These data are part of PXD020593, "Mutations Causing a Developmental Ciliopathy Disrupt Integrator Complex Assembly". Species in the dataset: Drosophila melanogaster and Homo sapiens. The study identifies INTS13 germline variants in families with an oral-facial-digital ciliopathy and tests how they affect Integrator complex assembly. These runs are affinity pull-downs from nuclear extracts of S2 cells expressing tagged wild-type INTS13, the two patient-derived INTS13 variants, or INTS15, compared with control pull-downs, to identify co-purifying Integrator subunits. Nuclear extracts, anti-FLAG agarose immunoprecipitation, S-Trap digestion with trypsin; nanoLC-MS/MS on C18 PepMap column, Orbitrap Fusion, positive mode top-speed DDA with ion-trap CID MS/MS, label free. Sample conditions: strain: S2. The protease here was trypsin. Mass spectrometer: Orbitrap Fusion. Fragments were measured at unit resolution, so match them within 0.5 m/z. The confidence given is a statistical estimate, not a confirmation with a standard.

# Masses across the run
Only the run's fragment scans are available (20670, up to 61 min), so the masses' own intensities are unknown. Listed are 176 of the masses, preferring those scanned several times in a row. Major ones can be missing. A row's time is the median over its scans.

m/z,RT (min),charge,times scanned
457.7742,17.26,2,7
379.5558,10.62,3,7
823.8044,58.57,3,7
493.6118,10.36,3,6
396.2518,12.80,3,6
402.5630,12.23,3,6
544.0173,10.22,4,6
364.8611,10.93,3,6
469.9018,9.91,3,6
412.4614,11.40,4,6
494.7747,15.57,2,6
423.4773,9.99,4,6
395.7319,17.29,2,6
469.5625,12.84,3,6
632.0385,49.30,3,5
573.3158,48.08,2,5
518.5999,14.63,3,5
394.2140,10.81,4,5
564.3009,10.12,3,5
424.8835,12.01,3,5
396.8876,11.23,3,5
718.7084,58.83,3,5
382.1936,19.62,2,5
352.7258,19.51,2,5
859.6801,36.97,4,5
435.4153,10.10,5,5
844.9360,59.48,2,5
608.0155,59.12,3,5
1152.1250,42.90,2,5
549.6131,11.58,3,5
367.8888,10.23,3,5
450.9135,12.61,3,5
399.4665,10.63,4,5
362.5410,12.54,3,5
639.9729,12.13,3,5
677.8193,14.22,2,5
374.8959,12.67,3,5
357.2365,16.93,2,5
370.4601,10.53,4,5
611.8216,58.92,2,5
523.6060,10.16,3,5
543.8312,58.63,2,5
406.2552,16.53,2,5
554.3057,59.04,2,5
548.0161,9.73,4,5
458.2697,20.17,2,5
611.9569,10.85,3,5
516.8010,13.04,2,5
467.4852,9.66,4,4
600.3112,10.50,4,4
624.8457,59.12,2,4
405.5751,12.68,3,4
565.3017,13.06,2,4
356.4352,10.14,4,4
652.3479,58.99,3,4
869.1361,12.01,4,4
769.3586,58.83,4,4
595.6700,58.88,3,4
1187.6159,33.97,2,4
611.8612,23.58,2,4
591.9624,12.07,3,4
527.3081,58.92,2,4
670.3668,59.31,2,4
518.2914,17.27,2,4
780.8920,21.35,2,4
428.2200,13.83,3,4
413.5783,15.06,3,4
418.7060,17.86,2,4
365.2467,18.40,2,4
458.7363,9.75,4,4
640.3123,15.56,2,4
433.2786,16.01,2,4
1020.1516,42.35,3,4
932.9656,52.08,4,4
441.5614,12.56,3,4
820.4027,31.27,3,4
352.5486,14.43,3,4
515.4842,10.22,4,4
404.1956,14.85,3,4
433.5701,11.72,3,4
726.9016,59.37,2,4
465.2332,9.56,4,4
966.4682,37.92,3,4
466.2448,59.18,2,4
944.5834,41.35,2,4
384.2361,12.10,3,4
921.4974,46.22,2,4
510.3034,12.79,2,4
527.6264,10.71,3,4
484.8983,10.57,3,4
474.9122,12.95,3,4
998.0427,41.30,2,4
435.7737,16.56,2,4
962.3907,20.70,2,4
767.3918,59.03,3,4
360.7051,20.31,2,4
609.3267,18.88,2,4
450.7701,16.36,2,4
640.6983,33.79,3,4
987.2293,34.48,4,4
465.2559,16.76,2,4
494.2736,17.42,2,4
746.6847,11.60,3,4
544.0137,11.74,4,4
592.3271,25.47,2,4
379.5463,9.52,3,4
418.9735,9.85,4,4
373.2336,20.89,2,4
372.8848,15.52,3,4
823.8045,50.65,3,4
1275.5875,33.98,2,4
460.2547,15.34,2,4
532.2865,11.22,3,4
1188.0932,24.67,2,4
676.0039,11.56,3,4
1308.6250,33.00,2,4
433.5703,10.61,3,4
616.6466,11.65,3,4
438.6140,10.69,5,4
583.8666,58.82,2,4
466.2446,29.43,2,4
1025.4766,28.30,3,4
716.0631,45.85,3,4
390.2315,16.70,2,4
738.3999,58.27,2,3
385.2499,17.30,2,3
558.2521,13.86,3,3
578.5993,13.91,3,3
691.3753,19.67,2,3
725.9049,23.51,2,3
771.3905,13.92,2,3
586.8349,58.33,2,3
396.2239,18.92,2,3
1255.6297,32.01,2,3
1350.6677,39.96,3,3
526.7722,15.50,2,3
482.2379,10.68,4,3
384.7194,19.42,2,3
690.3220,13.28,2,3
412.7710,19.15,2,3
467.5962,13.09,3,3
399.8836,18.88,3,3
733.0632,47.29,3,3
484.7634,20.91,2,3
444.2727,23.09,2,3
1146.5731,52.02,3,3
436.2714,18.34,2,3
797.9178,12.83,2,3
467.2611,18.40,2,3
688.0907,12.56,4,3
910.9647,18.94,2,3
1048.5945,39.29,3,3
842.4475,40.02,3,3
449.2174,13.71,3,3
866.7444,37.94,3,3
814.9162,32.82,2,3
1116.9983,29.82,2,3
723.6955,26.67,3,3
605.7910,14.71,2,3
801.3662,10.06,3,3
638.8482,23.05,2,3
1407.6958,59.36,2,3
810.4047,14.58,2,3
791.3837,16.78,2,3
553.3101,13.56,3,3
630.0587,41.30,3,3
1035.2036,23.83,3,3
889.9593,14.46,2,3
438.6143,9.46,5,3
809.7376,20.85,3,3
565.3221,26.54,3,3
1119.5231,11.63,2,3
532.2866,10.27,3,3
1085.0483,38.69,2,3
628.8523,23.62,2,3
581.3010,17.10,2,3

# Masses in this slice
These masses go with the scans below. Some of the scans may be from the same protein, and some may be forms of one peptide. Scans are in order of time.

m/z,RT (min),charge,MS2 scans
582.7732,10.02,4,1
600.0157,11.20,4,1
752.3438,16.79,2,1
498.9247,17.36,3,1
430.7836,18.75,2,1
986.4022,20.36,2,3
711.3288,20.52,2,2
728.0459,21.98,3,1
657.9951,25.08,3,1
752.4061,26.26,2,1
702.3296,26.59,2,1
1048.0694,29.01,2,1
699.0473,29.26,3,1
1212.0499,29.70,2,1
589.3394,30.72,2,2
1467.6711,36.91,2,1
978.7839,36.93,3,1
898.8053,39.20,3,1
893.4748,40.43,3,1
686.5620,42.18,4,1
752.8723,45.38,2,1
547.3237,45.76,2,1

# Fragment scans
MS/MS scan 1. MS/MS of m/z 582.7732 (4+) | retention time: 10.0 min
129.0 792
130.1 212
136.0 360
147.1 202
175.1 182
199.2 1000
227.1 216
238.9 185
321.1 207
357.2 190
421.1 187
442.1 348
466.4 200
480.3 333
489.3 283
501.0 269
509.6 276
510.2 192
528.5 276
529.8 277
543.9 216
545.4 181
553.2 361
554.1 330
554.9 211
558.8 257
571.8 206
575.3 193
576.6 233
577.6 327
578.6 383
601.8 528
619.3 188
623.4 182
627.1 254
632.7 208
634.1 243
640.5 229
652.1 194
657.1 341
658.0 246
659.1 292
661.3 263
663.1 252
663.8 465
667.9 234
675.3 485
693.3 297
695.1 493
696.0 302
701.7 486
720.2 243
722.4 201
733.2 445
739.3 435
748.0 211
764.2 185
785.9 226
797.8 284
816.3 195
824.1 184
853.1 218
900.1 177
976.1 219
Matched peaks:
- 129.0: y1-H2O
- 147.1: y1
- 199.2: a2
- 227.1: b2
- 321.1: y3
- 553.2: y10++
- 578.6: prec-H2O++++
- 601.8: y11++
- 667.9: b11-H2O++
- 701.7: y18+++
- 720.2: b12++
- 739.3: y19+++
Interpretation: LLNQDREQEPESDQHTSSSK
How sure: high, 99%
Could also be: none in contention

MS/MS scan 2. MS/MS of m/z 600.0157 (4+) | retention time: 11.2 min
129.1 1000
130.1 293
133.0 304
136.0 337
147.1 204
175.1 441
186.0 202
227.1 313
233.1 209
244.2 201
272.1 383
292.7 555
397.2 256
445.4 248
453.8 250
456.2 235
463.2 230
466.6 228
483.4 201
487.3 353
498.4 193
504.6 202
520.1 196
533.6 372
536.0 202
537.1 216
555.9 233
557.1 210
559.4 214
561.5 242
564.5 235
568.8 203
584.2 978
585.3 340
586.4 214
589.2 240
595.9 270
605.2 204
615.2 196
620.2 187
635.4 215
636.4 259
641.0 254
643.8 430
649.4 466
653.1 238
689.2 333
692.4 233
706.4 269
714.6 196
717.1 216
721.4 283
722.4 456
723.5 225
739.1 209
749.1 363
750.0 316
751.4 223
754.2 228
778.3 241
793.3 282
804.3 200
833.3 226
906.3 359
Matched peaks:
- 136.0: imm Y
- 175.1: y1
- 272.1: y2
- 397.2: b7++ or y7++
- 453.8: y8++
- 537.1: y4
- 589.2: b5-H2O
- 615.2: y10++
- 643.8: y11++
- 722.4: y6
- 723.5: y6 isotope
- 793.3: y7 or b7
- 906.3: y8
Interpretation: EKHPDGESAC[Carbamidomethyl]GYC[Carbamidomethyl]LAGQQHPR
How sure: high, 99%
Could also be: none in contention

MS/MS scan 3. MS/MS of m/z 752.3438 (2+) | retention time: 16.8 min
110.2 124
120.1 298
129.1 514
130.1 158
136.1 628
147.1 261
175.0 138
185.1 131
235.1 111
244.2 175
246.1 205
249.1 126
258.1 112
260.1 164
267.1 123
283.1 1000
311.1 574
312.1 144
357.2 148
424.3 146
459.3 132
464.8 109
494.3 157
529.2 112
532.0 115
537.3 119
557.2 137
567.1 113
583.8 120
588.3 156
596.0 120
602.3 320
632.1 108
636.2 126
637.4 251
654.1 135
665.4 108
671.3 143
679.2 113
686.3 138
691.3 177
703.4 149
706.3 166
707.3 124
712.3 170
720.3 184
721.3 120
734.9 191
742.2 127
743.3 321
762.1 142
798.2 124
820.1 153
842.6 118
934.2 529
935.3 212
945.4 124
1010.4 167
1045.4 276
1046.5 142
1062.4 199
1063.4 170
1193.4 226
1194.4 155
Matched peaks:
- 120.1: imm F
- 129.1: y1-H2O
- 147.1: y1
- 246.1: y2
- 283.1: a2
- 311.1: b2
- 357.2: y3-H2O
- 691.3: y6
- 743.3: prec-H2O++
- 934.2: y8
- 935.3: y8 isotope
- 1045.4: y9-NH3
- 1046.5: y9-NH3 isotope
- 1062.4: y9
- 1063.4: y9 isotope
- 1193.4: y10
- 1194.4: y10 isotope
Interpretation: YFMQNETSQEVK
How sure: high, 99%
Could also be: none in contention

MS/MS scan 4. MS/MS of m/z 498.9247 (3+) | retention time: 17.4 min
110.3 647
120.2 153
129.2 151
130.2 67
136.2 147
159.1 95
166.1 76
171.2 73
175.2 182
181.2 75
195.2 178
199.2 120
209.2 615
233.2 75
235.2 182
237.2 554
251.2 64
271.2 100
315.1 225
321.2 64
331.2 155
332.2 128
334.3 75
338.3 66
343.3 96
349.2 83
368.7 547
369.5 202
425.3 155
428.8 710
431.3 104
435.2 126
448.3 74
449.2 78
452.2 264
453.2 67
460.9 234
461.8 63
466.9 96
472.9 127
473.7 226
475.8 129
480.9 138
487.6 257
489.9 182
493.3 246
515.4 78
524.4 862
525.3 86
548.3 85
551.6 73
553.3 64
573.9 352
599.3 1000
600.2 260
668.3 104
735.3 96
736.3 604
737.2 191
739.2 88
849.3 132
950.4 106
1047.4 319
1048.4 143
Matched peaks:
- 110.3: imm H
- 120.2: imm F
- 136.2: imm Y
- 175.2: y1 or b3++
- 338.3: y2
- 349.2: b3
- 368.7: y5++
- 425.3: y6++
- 428.8: y10+++
- 448.3: b4
- 449.2: b8++
- 452.2: y3
- 453.2: y3 isotope
- 466.9: y7-H2O++
- 475.8: y7++
- 515.4: y8-H2O++
- 524.4: y8++
- 573.9: y9++
- 599.3: y4
- 600.2: y4 isotope
- 736.3: y5
- 737.2: y5 isotope
- 849.3: y6
- 950.4: y7
- 1047.4: y8
- 1048.4: y8 isotope
Interpretation: NPHVPTIHFNYR
How sure: high, 99%
Could also be: none in contention

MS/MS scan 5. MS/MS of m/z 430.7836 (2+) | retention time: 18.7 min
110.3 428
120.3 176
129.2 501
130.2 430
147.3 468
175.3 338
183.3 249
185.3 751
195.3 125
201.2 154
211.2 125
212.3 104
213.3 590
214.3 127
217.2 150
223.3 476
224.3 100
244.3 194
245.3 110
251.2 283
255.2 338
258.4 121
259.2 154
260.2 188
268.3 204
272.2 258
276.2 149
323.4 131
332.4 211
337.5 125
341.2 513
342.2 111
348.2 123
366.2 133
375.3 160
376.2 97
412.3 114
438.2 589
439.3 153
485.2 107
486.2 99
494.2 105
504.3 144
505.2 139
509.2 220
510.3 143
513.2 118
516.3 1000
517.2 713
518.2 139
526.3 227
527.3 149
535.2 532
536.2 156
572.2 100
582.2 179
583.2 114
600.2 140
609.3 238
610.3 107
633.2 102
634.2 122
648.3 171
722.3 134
Matched peaks:
- 129.2: y1-H2O
- 147.3: y1
- 185.3: a2
- 195.3: b2-H2O
- 213.3: b2
- 244.3: y2
- 268.3: y5++
- 341.2: y3
- 438.2: y4
- 439.3: y4 isotope
- 535.2: y5
- 536.2: y5 isotope
- 648.3: y6
Interpretation: LVLPPPPK
How sure: high, 99%
Could also be: none in contention

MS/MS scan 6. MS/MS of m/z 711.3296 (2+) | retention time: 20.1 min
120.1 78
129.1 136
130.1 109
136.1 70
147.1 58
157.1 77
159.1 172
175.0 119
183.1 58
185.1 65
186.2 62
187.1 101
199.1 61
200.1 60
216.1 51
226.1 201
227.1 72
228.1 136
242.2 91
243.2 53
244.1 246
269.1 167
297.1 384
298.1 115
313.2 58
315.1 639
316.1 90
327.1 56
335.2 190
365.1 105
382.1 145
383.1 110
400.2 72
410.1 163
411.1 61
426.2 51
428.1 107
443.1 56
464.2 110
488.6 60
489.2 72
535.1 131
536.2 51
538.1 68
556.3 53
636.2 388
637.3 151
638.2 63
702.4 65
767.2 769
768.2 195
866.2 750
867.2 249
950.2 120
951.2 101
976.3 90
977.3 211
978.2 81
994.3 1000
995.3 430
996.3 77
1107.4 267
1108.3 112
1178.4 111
Matched peaks:
- 157.1: y1-H2O
- 175.0: y1
- 216.1: a2
- 226.1: b2-H2O
- 244.1: b2
- 297.1: b3-H2O
- 315.1: b3
- 335.2: y2
- 400.2: a4
- 410.1: b4-H2O
- 428.1: b4
- 464.2: y3
- 488.6: y8-H2O++
- 535.1: y4
- 536.2: y4 isotope
- 538.1: b5-H2O
- 556.3: b5
- 636.2: y5
- 637.3: y5 isotope
- 702.4: prec-H2O++
- 767.2: y6
- 768.2: y6 isotope
- 866.2: y7
- 867.2: y7 isotope
- 976.3: y8-H2O
- 977.3: y8-NH3
- 978.2: y8-NH3 isotope
- 994.3: y8
- 995.3: y8 isotope
- 1107.4: y9
- 1108.3: y9 isotope
- 1178.4: y10
Interpretation: ENAIQVMTAEC[Carbamidomethyl]R
How sure: high, 99%
Could also be: none in contention

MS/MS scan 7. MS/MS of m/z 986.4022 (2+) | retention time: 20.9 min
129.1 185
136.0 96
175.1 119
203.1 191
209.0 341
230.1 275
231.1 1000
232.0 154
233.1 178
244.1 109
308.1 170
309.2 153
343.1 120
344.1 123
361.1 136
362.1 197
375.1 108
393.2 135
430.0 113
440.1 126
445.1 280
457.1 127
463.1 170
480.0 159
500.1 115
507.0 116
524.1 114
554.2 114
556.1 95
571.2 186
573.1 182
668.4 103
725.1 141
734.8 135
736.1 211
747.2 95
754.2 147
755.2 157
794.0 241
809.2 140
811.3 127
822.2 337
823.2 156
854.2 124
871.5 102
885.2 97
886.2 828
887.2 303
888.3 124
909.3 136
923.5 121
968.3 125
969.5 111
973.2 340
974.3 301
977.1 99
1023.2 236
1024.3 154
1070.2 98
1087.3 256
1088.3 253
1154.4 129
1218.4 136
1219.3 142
Matched peaks:
- 129.1: y1-H2O
- 136.0: imm Y
- 231.1: b2
- 344.1: b3-H2O
- 362.1: b3
- 445.1: b4-H2O
- 457.1: y3
- 463.1: b4
- 554.2: y4-NH3
- 571.2: y4
- 573.1: b5-H2O
- 736.1: b6-H2O
- 754.2: b6
- 755.2: y12++
- 871.5: y14++
- 885.2: b7
- 886.2: y7
- 887.2: y7 isotope
- 973.2: y8
- 1087.3: y9
- 1218.4: y10
Interpretation: TEMTQYMNSPSMNM[Oxidation]YK
How sure: high, 98%
Could also be: none in contention

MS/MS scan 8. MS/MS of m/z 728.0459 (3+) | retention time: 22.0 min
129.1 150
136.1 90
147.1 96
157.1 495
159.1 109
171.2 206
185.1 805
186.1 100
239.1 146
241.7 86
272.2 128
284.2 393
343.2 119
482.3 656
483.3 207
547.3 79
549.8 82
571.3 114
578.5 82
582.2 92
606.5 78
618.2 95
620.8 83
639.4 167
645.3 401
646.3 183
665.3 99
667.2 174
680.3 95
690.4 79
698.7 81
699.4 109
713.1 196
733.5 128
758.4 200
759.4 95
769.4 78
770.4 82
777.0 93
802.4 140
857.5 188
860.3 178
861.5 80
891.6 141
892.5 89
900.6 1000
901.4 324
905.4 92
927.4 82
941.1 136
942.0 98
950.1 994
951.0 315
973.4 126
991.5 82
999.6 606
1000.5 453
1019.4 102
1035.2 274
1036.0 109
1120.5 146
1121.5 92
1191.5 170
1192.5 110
Matched peaks:
- 136.1: imm Y
- 157.1: a2 or y1-H2O
- 185.1: b2
- 241.7: y4++
- 272.2: y2
- 284.2: b3
- 482.3: y4
- 483.3: y4 isotope
- 582.2: b11++
- 639.4: b12++
- 645.3: y5
- 646.3: y5 isotope
- 665.3: y11++
- 690.4: y18+++
- 699.4: b7-H2O
- 713.1: b13++
- 733.5: y12++
- 758.4: y6
- 759.4: y6 isotope
- 769.4: b14++
- 777.0: y13++
- 900.6: y15++
- 905.4: y7
- 941.1: y16-H2O++
- 950.1: y16++
- 973.4: b9-H2O
- 991.5: b9
- 999.6: y17++
- 1019.4: y8
- 1035.2: y18++
- 1120.5: y9
- 1121.5: y9 isotope
- 1191.5: y10
- 1192.5: y10 isotope
Interpretation: LAVVSC[Carbamidomethyl]SHHATNFLYPLPR
How sure: high, 99%
Could also be: none in contention

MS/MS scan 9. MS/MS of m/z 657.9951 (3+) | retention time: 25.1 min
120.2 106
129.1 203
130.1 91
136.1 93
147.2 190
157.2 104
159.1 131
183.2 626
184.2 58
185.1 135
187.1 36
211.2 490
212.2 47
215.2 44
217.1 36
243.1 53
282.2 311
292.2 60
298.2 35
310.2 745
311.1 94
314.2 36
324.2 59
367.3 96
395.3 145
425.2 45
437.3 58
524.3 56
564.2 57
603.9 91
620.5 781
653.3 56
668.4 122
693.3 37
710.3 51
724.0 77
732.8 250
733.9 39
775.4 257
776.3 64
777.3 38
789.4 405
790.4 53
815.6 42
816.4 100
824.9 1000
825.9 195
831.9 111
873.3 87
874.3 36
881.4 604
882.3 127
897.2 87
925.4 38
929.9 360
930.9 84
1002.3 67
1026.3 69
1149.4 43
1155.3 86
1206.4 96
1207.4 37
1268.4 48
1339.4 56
Matched peaks:
- 120.2: imm F
- 129.1: y1-H2O
- 136.1: imm Y
- 147.2: y1
- 183.2: a2
- 211.2: b2
- 292.2: y2-H2O
- 310.2: y2
- 324.2: b3
- 367.3: a4
- 395.3: b4
- 425.2: y3
- 437.3: y6++
- 603.9: y9++
- 620.5: y15+++
- 668.4: y10++
- 693.3: y5-NH3
- 710.3: y5
- 724.0: y11-H2O++
- 732.8: y11++
- 789.4: y12++
- 816.4: y13-NH3++ or y13-H2O++
- 824.9: y13++
- 831.9: b14++
- 873.3: y6
- 874.3: y6 isotope
- 881.4: y14++
- 929.9: y15++
- 1149.4: y8
- 1206.4: y9
- 1207.4: y9 isotope
Interpretation: IPLALEEGFEYREDYK
How sure: high, 99%
Could also be: none in contention

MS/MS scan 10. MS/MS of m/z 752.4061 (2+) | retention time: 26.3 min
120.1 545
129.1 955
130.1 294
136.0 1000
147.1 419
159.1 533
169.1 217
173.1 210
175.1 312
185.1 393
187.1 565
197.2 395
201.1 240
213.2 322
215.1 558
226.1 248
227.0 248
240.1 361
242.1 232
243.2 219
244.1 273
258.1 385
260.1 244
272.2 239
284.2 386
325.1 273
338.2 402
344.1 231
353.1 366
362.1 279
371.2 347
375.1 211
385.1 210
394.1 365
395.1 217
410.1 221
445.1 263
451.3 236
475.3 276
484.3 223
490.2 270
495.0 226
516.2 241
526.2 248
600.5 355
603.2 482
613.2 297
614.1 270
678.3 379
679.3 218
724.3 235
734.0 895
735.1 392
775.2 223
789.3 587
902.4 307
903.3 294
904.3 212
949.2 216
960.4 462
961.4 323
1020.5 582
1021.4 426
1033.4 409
Matched peaks:
- 129.1: y1-H2O
- 136.0: imm Y
- 147.1: y1
- 240.1: b2-H2O
- 242.1: y2-H2O
- 258.1: b2
- 260.1: y2
- 353.1: b3-H2O
- 371.2: b3
- 445.1: y4
- 484.3: b4
- 1020.5: y9
- 1021.4: y9 isotope
Interpretation: EQILPYSLDGQIK
How sure: high, 99%
Could also be: none in contention

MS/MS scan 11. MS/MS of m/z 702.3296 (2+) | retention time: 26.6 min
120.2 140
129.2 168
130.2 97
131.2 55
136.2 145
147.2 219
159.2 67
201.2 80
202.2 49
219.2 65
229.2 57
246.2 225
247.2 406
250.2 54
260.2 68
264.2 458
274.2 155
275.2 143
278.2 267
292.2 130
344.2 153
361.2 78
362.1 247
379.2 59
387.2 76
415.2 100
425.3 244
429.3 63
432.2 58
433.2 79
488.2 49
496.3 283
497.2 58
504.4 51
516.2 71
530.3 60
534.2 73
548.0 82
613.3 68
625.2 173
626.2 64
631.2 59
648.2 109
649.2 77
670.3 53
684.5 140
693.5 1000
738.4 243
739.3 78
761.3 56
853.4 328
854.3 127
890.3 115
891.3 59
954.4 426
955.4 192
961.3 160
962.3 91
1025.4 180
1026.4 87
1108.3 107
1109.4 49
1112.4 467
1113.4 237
Matched peaks:
- 120.2: imm F
- 136.2: imm Y
- 147.2: y1
- 260.2: y2-H2O
- 264.2: a2
- 274.2: b2-H2O
- 278.2: y2
- 292.2: b2
- 361.2: b3-H2O
- 362.1: b3-NH3
- 379.2: b3
- 425.3: y3
- 432.2: b4-H2O
- 433.2: b4-NH3
- 496.3: y4
- 497.2: y4 isotope
- 534.2: b5-NH3
- 625.2: y5
- 626.2: y5 isotope
- 648.2: b6-H2O
- 693.5: prec-H2O++
- 738.4: y6
- 739.3: y6 isotope
- 761.3: b7-H2O
- 853.4: y7
- 854.3: y7 isotope
- 890.3: b8-H2O
- 954.4: y8
- 955.4: y8 isotope
- 961.3: b9-H2O
- 962.3: b9-H2O isotope
- 1025.4: y9
- 1026.4: y9 isotope
- 1108.3: b10-H2O
- 1112.4: y10
- 1113.4: y10 isotope
Interpretation: QYSATDLEAFMK
How sure: high, 99%
Could also be: none in contention

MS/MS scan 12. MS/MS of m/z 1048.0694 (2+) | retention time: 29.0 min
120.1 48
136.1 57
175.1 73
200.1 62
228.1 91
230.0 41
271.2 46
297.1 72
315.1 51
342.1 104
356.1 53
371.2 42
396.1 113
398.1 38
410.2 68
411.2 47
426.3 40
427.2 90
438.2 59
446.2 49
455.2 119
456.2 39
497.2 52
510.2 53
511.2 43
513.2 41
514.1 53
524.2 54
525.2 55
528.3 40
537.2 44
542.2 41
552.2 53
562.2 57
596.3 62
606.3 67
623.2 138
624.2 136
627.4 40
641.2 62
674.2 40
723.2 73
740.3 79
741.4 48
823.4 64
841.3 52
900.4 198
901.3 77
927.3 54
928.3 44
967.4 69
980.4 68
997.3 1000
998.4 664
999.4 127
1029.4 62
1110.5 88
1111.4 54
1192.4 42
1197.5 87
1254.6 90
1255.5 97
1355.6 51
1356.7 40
Matched peaks:
- 175.1: y1
- 200.1: a3
- 228.1: b3
- 342.1: b4
- 427.2: a5
- 438.2: b5-NH3
- 455.2: b5
- 456.2: b5 isotope
- 524.2: b6-H2O
- 525.2: b6-NH3
- 542.2: b6
- 562.2: y4
- 623.2: b7-H2O
- 641.2: b7
- 723.2: b8-NH3
- 740.3: b8
- 741.4: b8 isotope
- 823.4: b9-H2O
- 841.3: b9
- 900.4: y8
- 901.3: y8 isotope
- 967.4: b11-H2O
- 980.4: y9-NH3
- 997.3: y9
- 998.4: y9 isotope
- 1110.5: y10
- 1111.4: y10 isotope
- 1197.5: y11
- 1254.6: y12
- 1355.6: y13
- 1356.7: y13 isotope
Interpretation: AGVNISVVTGSLPPAAVQQMR
How sure: high, 99%
Could also be: none in contention

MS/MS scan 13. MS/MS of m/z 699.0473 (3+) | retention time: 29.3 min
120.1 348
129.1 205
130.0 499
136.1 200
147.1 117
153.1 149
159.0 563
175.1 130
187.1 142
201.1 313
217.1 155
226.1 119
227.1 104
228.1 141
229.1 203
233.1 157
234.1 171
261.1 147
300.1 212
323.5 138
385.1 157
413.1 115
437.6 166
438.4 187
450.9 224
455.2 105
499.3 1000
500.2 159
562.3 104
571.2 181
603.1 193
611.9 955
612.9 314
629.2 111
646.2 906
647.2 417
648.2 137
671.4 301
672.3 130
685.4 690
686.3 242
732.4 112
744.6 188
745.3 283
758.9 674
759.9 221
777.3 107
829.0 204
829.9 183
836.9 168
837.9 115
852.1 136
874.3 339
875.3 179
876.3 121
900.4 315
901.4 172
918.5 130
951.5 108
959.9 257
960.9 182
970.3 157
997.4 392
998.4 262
The same neutral mass as scan 12, at another charge and at about the same time. Recurring here: that scan's b3, b5, y1, y4, y8 and y9.
Matched peaks:
- 129.1: b2
- 175.1: y1
- 228.1: b3
- 450.9: y8++
- 455.2: b5
- 499.3: y9++
- 562.3: y4
- 732.4: y6
- 777.3: y15++
- 900.4: y8
- 901.4: y8 isotope
- 997.4: y9
- 998.4: y9 isotope
Interpretation: AGVNISVVTGSLPPAAVQQMR
How sure: high, 99%
Could also be: none in contention

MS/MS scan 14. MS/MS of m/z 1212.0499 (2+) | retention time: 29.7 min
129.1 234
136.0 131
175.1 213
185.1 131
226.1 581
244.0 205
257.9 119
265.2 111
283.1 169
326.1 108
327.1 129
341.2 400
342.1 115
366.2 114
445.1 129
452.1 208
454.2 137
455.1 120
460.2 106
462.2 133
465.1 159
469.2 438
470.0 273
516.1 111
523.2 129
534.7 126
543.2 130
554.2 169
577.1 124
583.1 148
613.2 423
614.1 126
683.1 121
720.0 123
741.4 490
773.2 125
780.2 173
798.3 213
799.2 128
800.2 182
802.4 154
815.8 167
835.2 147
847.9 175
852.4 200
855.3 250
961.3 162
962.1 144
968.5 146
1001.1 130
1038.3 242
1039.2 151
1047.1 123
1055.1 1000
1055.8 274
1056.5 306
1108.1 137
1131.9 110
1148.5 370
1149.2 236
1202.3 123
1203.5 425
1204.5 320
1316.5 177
Matched peaks:
- 136.0: imm Y
- 175.1: y1
- 226.1: b2
- 265.2: b3-H2O
- 283.1: b3
- 326.1: a4
- 445.1: y3-NH3
- 452.1: b5-NH3
- 462.2: y3
- 469.2: b5
- 554.2: a6
- 798.3: b8
- 799.2: b8 isotope
- 852.4: b15++
- 961.3: b9
- 1038.3: y8
- 1039.2: y8 isotope
- 1203.5: prec-H2O++
Interpretation: KPGADITDYFNYGFNEETWR
How sure: high, 99%
Could also be: none in contention

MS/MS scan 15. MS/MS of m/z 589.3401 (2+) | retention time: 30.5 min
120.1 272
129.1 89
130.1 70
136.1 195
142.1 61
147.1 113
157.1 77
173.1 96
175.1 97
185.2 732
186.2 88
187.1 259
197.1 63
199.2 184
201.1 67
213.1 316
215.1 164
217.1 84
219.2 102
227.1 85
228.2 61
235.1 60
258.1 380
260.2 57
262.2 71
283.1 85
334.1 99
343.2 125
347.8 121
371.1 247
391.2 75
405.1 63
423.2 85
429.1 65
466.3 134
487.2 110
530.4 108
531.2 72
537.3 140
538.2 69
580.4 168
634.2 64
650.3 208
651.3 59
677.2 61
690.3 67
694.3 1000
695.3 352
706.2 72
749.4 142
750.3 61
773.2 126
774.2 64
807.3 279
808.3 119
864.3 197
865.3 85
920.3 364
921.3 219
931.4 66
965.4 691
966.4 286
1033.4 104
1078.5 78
Matched peaks:
- 120.1: imm F
- 157.1: y1-H2O
- 175.1: y1
- 258.1: b3
- 343.2: a4
- 347.8: y5++
- 371.1: b4
- 580.4: prec-H2O++
- 677.2: y5-NH3
- 694.3: y5
- 695.3: y5 isotope
- 807.3: y6
- 808.3: y6 isotope
- 920.3: y7
- 921.3: y7 isotope
Interpretation: SGIIIPFQFR
How sure: fairly high, 95%
Could also be: none in contention

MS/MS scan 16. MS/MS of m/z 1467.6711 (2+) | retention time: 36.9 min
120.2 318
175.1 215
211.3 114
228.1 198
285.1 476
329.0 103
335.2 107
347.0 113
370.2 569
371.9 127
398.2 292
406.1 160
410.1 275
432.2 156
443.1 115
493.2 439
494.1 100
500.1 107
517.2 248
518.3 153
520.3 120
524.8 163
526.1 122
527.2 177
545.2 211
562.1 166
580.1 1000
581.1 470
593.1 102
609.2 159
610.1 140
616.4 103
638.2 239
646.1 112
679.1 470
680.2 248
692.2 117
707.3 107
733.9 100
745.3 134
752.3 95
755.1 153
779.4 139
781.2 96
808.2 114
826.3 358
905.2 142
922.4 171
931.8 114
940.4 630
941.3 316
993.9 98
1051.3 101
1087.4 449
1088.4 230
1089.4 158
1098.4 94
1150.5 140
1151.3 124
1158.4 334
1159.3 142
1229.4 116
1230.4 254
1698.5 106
Matched peaks:
- 120.2: imm F
- 175.1: y1
- 228.1: b3
- 285.1: b4
- 370.2: a5
- 398.2: b5
- 406.1: y3
- 493.2: y4
- 494.1: y4 isotope
- 517.2: a6
- 527.2: b6-H2O
- 545.2: b6
- 562.1: y5-H2O
- 580.1: y5
- 581.1: y5 isotope
- 679.1: y6
- 680.2: y6 isotope
- 692.2: b7
- 779.4: a8
- 808.2: y7-H2O
- 826.3: y7
- 922.4: b9
- 940.4: y8
- 941.3: y8 isotope
- 1087.4: y9
- 1088.4: y9 isotope
- 1150.5: b11
- 1151.3: b11 isotope
- 1158.4: y10
- 1159.3: y10 isotope
- 1229.4: y11
Interpretation: GIGGIFFDDIDSPNQEAAFNFVSSC[Carbamidomethyl]AR
How sure: high, 99%
Could also be: none in contention

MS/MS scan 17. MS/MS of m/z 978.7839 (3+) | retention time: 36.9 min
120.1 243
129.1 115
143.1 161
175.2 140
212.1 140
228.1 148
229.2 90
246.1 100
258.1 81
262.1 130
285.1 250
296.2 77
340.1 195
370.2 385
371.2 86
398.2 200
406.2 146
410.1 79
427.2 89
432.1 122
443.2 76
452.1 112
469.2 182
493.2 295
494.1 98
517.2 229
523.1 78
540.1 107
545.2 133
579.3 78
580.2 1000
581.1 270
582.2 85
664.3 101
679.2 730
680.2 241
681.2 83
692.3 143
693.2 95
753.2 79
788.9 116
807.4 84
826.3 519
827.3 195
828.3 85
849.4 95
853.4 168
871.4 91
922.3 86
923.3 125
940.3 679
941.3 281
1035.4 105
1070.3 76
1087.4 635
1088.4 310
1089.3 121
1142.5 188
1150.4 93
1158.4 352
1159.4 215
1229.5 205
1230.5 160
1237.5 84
Same neutral mass as scan 16, in a different charge state and at about the same time. The peaks in common include that scan's y4, y5, y6, y7, y8, y9, y10 and y11.
Matched peaks:
- 120.1: imm F
- 143.1: a2 or b4++
- 175.2: y1
- 228.1: b3 or y2-H2O
- 246.1: y2
- 285.1: b4
- 340.1: y6++
- 370.2: a5
- 398.2: b5
- 406.2: y3
- 493.2: y4
- 494.1: y4 isotope
- 517.2: a6
- 545.2: b6
- 580.2: y5
- 581.1: y5 isotope
- 664.3: a7
- 679.2: y6
- 680.2: y6 isotope
- 692.3: b7
- 788.9: b15++
- 807.4: b8
- 826.3: y7
- 827.3: y7 isotope
- 849.4: y15++
- 853.4: b16++
- 922.3: b9
- 923.3: y8-NH3
- 940.3: y8
- 941.3: y8 isotope
- 1035.4: b10
- 1070.3: y9-NH3
- 1087.4: y9
- 1088.4: y9 isotope
- 1150.4: b11
- 1158.4: y10
- 1159.4: y10 isotope
- 1229.5: y11
- 1230.5: y11 isotope
- 1237.5: b12
Interpretation: GIGGIFFDDIDSPNQEAAFNFVSSC[Carbamidomethyl]AR
How sure: high, 99%
Could also be: none in contention

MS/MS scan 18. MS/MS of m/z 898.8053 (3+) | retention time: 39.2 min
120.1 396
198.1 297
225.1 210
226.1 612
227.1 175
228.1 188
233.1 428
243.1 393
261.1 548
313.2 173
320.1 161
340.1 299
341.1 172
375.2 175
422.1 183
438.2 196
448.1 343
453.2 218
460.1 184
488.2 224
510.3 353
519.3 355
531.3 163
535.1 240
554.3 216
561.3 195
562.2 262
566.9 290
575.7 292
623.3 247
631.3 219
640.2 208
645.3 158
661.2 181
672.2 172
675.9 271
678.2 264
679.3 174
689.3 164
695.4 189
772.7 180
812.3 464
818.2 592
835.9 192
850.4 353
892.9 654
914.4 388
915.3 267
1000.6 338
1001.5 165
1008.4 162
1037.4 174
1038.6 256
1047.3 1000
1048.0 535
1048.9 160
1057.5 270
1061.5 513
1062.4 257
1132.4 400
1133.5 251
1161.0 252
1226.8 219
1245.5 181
Matched peaks:
- 120.1: imm F
- 225.1: b2-H2O
- 243.1: b2
- 340.1: b3
- 422.1: y3
- 519.3: b9++
- 531.3: y9++
- 535.1: y4
- 566.9: y10++
- 623.3: y11++
- 672.2: y5
- 675.9: b12++
- 678.2: b6-NH3
- 695.4: b6
- 818.2: y22+++
- 892.9: prec-H2O+++
- 914.4: y8
- 915.3: y8 isotope
- 1000.6: y18++
- 1037.4: b9
- 1057.5: y19++
- 1061.5: y9
- 1062.4: y9 isotope
- 1132.4: y10
- 1133.5: y10 isotope
- 1226.8: y22++
- 1245.5: y11
Interpretation: QNPQNLTQILEAVIAFGNAHLM[Oxidation]QK
How sure: high, 99%
Could also be: none in contention

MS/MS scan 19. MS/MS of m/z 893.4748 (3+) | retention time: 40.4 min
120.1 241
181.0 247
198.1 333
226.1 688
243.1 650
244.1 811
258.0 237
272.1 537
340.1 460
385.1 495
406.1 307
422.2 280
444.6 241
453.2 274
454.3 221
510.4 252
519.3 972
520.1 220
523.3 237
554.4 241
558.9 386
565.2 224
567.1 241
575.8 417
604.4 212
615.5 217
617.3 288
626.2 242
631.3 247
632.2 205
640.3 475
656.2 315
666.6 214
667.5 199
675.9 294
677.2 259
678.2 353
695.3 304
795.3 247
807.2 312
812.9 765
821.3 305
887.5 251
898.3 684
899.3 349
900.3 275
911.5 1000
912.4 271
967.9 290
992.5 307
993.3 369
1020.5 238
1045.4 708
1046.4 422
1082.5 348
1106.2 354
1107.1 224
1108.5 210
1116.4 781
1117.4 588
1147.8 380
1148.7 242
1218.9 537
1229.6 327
Against scan 18, this peptide measures about 15.99 Da lighter. Recurring here: that scan's b2, b3, b6 and b12++. Moved by the same mass: scan 18's y3 to 406.1, y4 to 519.3, y5 to 656.2, y8 to 898.3, y9 to 1045.4.
Matched peaks:
- 120.1: imm F
- 243.1: b2
- 258.0: y2-NH3
- 340.1: b3
- 406.1: y3
- 519.3: y4
- 520.1: y4 isotope
- 523.3: y9++
- 558.9: y10++
- 565.2: b5-NH3
- 615.5: y11++
- 656.2: y5
- 675.9: b12++
- 677.2: b6-H2O
- 695.3: b6
- 821.3: y15++
- 887.5: prec-H2O+++
- 898.3: y8
- 899.3: y8 isotope
- 992.5: y18++
- 1020.5: b9-NH3
- 1045.4: y9
- 1046.4: y9 isotope
- 1106.2: y20++
- 1116.4: y10
- 1117.4: y10 isotope
- 1218.9: y22++
- 1229.6: y11
Interpretation: QNPQNLTQILEAVIAFGNAHLMQK
How sure: high, 99%
Could also be: none in contention

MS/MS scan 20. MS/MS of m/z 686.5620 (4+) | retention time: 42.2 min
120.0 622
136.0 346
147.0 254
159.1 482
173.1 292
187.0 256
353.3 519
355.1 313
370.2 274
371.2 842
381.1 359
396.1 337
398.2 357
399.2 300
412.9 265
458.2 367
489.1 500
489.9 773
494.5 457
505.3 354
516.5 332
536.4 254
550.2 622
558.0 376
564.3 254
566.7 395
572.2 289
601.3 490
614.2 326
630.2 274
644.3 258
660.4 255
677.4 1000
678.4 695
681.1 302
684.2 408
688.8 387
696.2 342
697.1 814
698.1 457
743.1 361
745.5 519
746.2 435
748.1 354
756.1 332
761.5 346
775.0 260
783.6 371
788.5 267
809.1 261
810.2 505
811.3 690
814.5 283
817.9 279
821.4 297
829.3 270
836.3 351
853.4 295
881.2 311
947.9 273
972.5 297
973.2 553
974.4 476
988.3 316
Matched peaks: none made
Interpretation: unassigned

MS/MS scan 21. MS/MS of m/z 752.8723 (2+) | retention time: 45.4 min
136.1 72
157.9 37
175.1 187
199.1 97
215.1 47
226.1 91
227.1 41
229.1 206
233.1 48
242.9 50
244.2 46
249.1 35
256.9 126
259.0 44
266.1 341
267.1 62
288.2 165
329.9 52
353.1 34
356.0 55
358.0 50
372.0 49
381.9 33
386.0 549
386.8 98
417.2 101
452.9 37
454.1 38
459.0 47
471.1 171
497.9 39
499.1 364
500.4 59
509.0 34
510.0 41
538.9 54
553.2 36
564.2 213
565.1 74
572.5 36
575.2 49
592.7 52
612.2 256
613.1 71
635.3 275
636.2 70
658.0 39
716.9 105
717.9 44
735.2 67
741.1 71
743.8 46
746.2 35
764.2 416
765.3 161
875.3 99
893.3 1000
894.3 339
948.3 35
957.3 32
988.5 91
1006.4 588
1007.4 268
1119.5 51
Matched peaks:
- 157.9: y1-NH3
- 175.1: y1
- 229.1: a2
- 256.9: b2
- 288.2: y2
- 358.0: a3
- 386.0: b3
- 386.8: b3 isotope
- 417.2: y3
- 471.1: a4
- 499.1: b4
- 564.2: y4
- 565.1: y4 isotope
- 612.2: b5
- 613.1: b5 isotope
- 635.3: y5
- 636.2: y5 isotope
- 743.8: prec-H2O++
- 746.2: y6-H2O
- 764.2: y6
- 765.3: y6 isotope
- 875.3: y7-H2O
- 893.3: y7
- 894.3: y7 isotope
- 1006.4: y8
- 1007.4: y8 isotope
- 1119.5: y9
Interpretation: C[Pyro-carbamidomethyl]LEILEEAFELR
How sure: medium, 75%
Could also be: none in contention

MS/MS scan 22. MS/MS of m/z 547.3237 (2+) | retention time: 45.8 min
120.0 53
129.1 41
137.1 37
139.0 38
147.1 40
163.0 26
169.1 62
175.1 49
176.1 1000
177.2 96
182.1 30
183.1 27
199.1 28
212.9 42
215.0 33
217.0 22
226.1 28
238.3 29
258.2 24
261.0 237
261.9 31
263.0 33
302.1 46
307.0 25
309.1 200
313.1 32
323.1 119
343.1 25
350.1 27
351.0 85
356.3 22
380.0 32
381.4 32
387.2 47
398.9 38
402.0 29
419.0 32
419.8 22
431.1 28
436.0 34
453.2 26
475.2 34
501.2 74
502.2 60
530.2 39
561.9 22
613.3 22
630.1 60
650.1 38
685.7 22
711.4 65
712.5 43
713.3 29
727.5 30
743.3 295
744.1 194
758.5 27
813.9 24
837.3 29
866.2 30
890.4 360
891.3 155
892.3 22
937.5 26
Matched peaks: none made
Interpretation: no confident match

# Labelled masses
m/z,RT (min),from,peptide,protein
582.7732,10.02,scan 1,LLNQDREQEPESDQHTSSSK,zfh2
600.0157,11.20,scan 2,EKHPDGESAC[Carbamidomethyl]GYC[Carbamidomethyl]LAGQQHPR,zfh2
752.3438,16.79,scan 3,YFMQNETSQEVK,zfh2
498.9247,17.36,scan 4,NPHVPTIHFNYR,Coprox
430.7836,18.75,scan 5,LVLPPPPK,Tfb4
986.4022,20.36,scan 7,TEMTQYMNSPSMNM[Oxidation]YK,apt-RB
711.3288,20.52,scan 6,ENAIQVMTAEC[Carbamidomethyl]R,Fip1
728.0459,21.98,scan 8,LAVVSC[Carbamidomethyl]SHHATNFLYPLPR,Tfb4
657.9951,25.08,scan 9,IPLALEEGFEYREDYK,apt-RB
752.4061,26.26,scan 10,EQILPYSLDGQIK,zfh2
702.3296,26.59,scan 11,QYSATDLEAFMK,apt-RB
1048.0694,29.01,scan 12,AGVNISVVTGSLPPAAVQQMR,Coprox
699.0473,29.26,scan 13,AGVNISVVTGSLPPAAVQQMR,Coprox
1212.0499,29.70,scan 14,KPGADITDYFNYGFNEETWR,Fip1
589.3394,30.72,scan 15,SGIIIPFQFR,AT01075p (Q9W081)
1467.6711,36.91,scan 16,GIGGIFFDDIDSPNQEAAFNFVSSC[Carbamidomethyl]AR,Coprox
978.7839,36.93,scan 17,GIGGIFFDDIDSPNQEAAFNFVSSC[Carbamidomethyl]AR,Coprox
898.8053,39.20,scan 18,QNPQNLTQILEAVIAFGNAHLM[Oxidation]QK,Tfb4
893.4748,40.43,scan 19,QNPQNLTQILEAVIAFGNAHLMQK,Tfb4
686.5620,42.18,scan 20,unknown,-
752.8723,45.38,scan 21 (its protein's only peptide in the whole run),C[Pyro-carbamidomethyl]LEILEEAFELR (uncertain),"prg, if the peptide is right (rests on one peptide)"
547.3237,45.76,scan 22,unknown,-

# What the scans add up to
- Scans 1, 2, 3 and 10: 4 peptides of Zinc finger protein 2 (zfh2, P28167). These scans cover residues 246-265, 580-600, 1977-1989 and 2475-2486 of its 3005 residues.
- Scans 4, 12, 13, 16 and 17: 3 peptides of Oxygen-dependent coproporphyrinogen-III oxidase (Coprox, Q9V3D2). These scans cover residues 141-161, 188-199 and 270-296 of its 390 residues.
- Scans 5, 8, 18 and 19: 3 peptides of General transcription factor IIH subunit 3 (Tfb4, Q8SZ89). These scans cover residues 33-56, 61-79 and 231-238 of its 299 residues.
- Scans 6 and 14: 2 peptides of Factor interacting with poly(A) polymerase 1 (Fip1, Q9VN31). These scans cover residues 232-251 and 359-370 of its 701 residues.
- Scans 7, 9 and 11: 3 peptides of Regulatory protein zeste (apt-RB, D3DMD0). These scans cover residues 45-56, 76-91 and 221-236 of its 523 residues.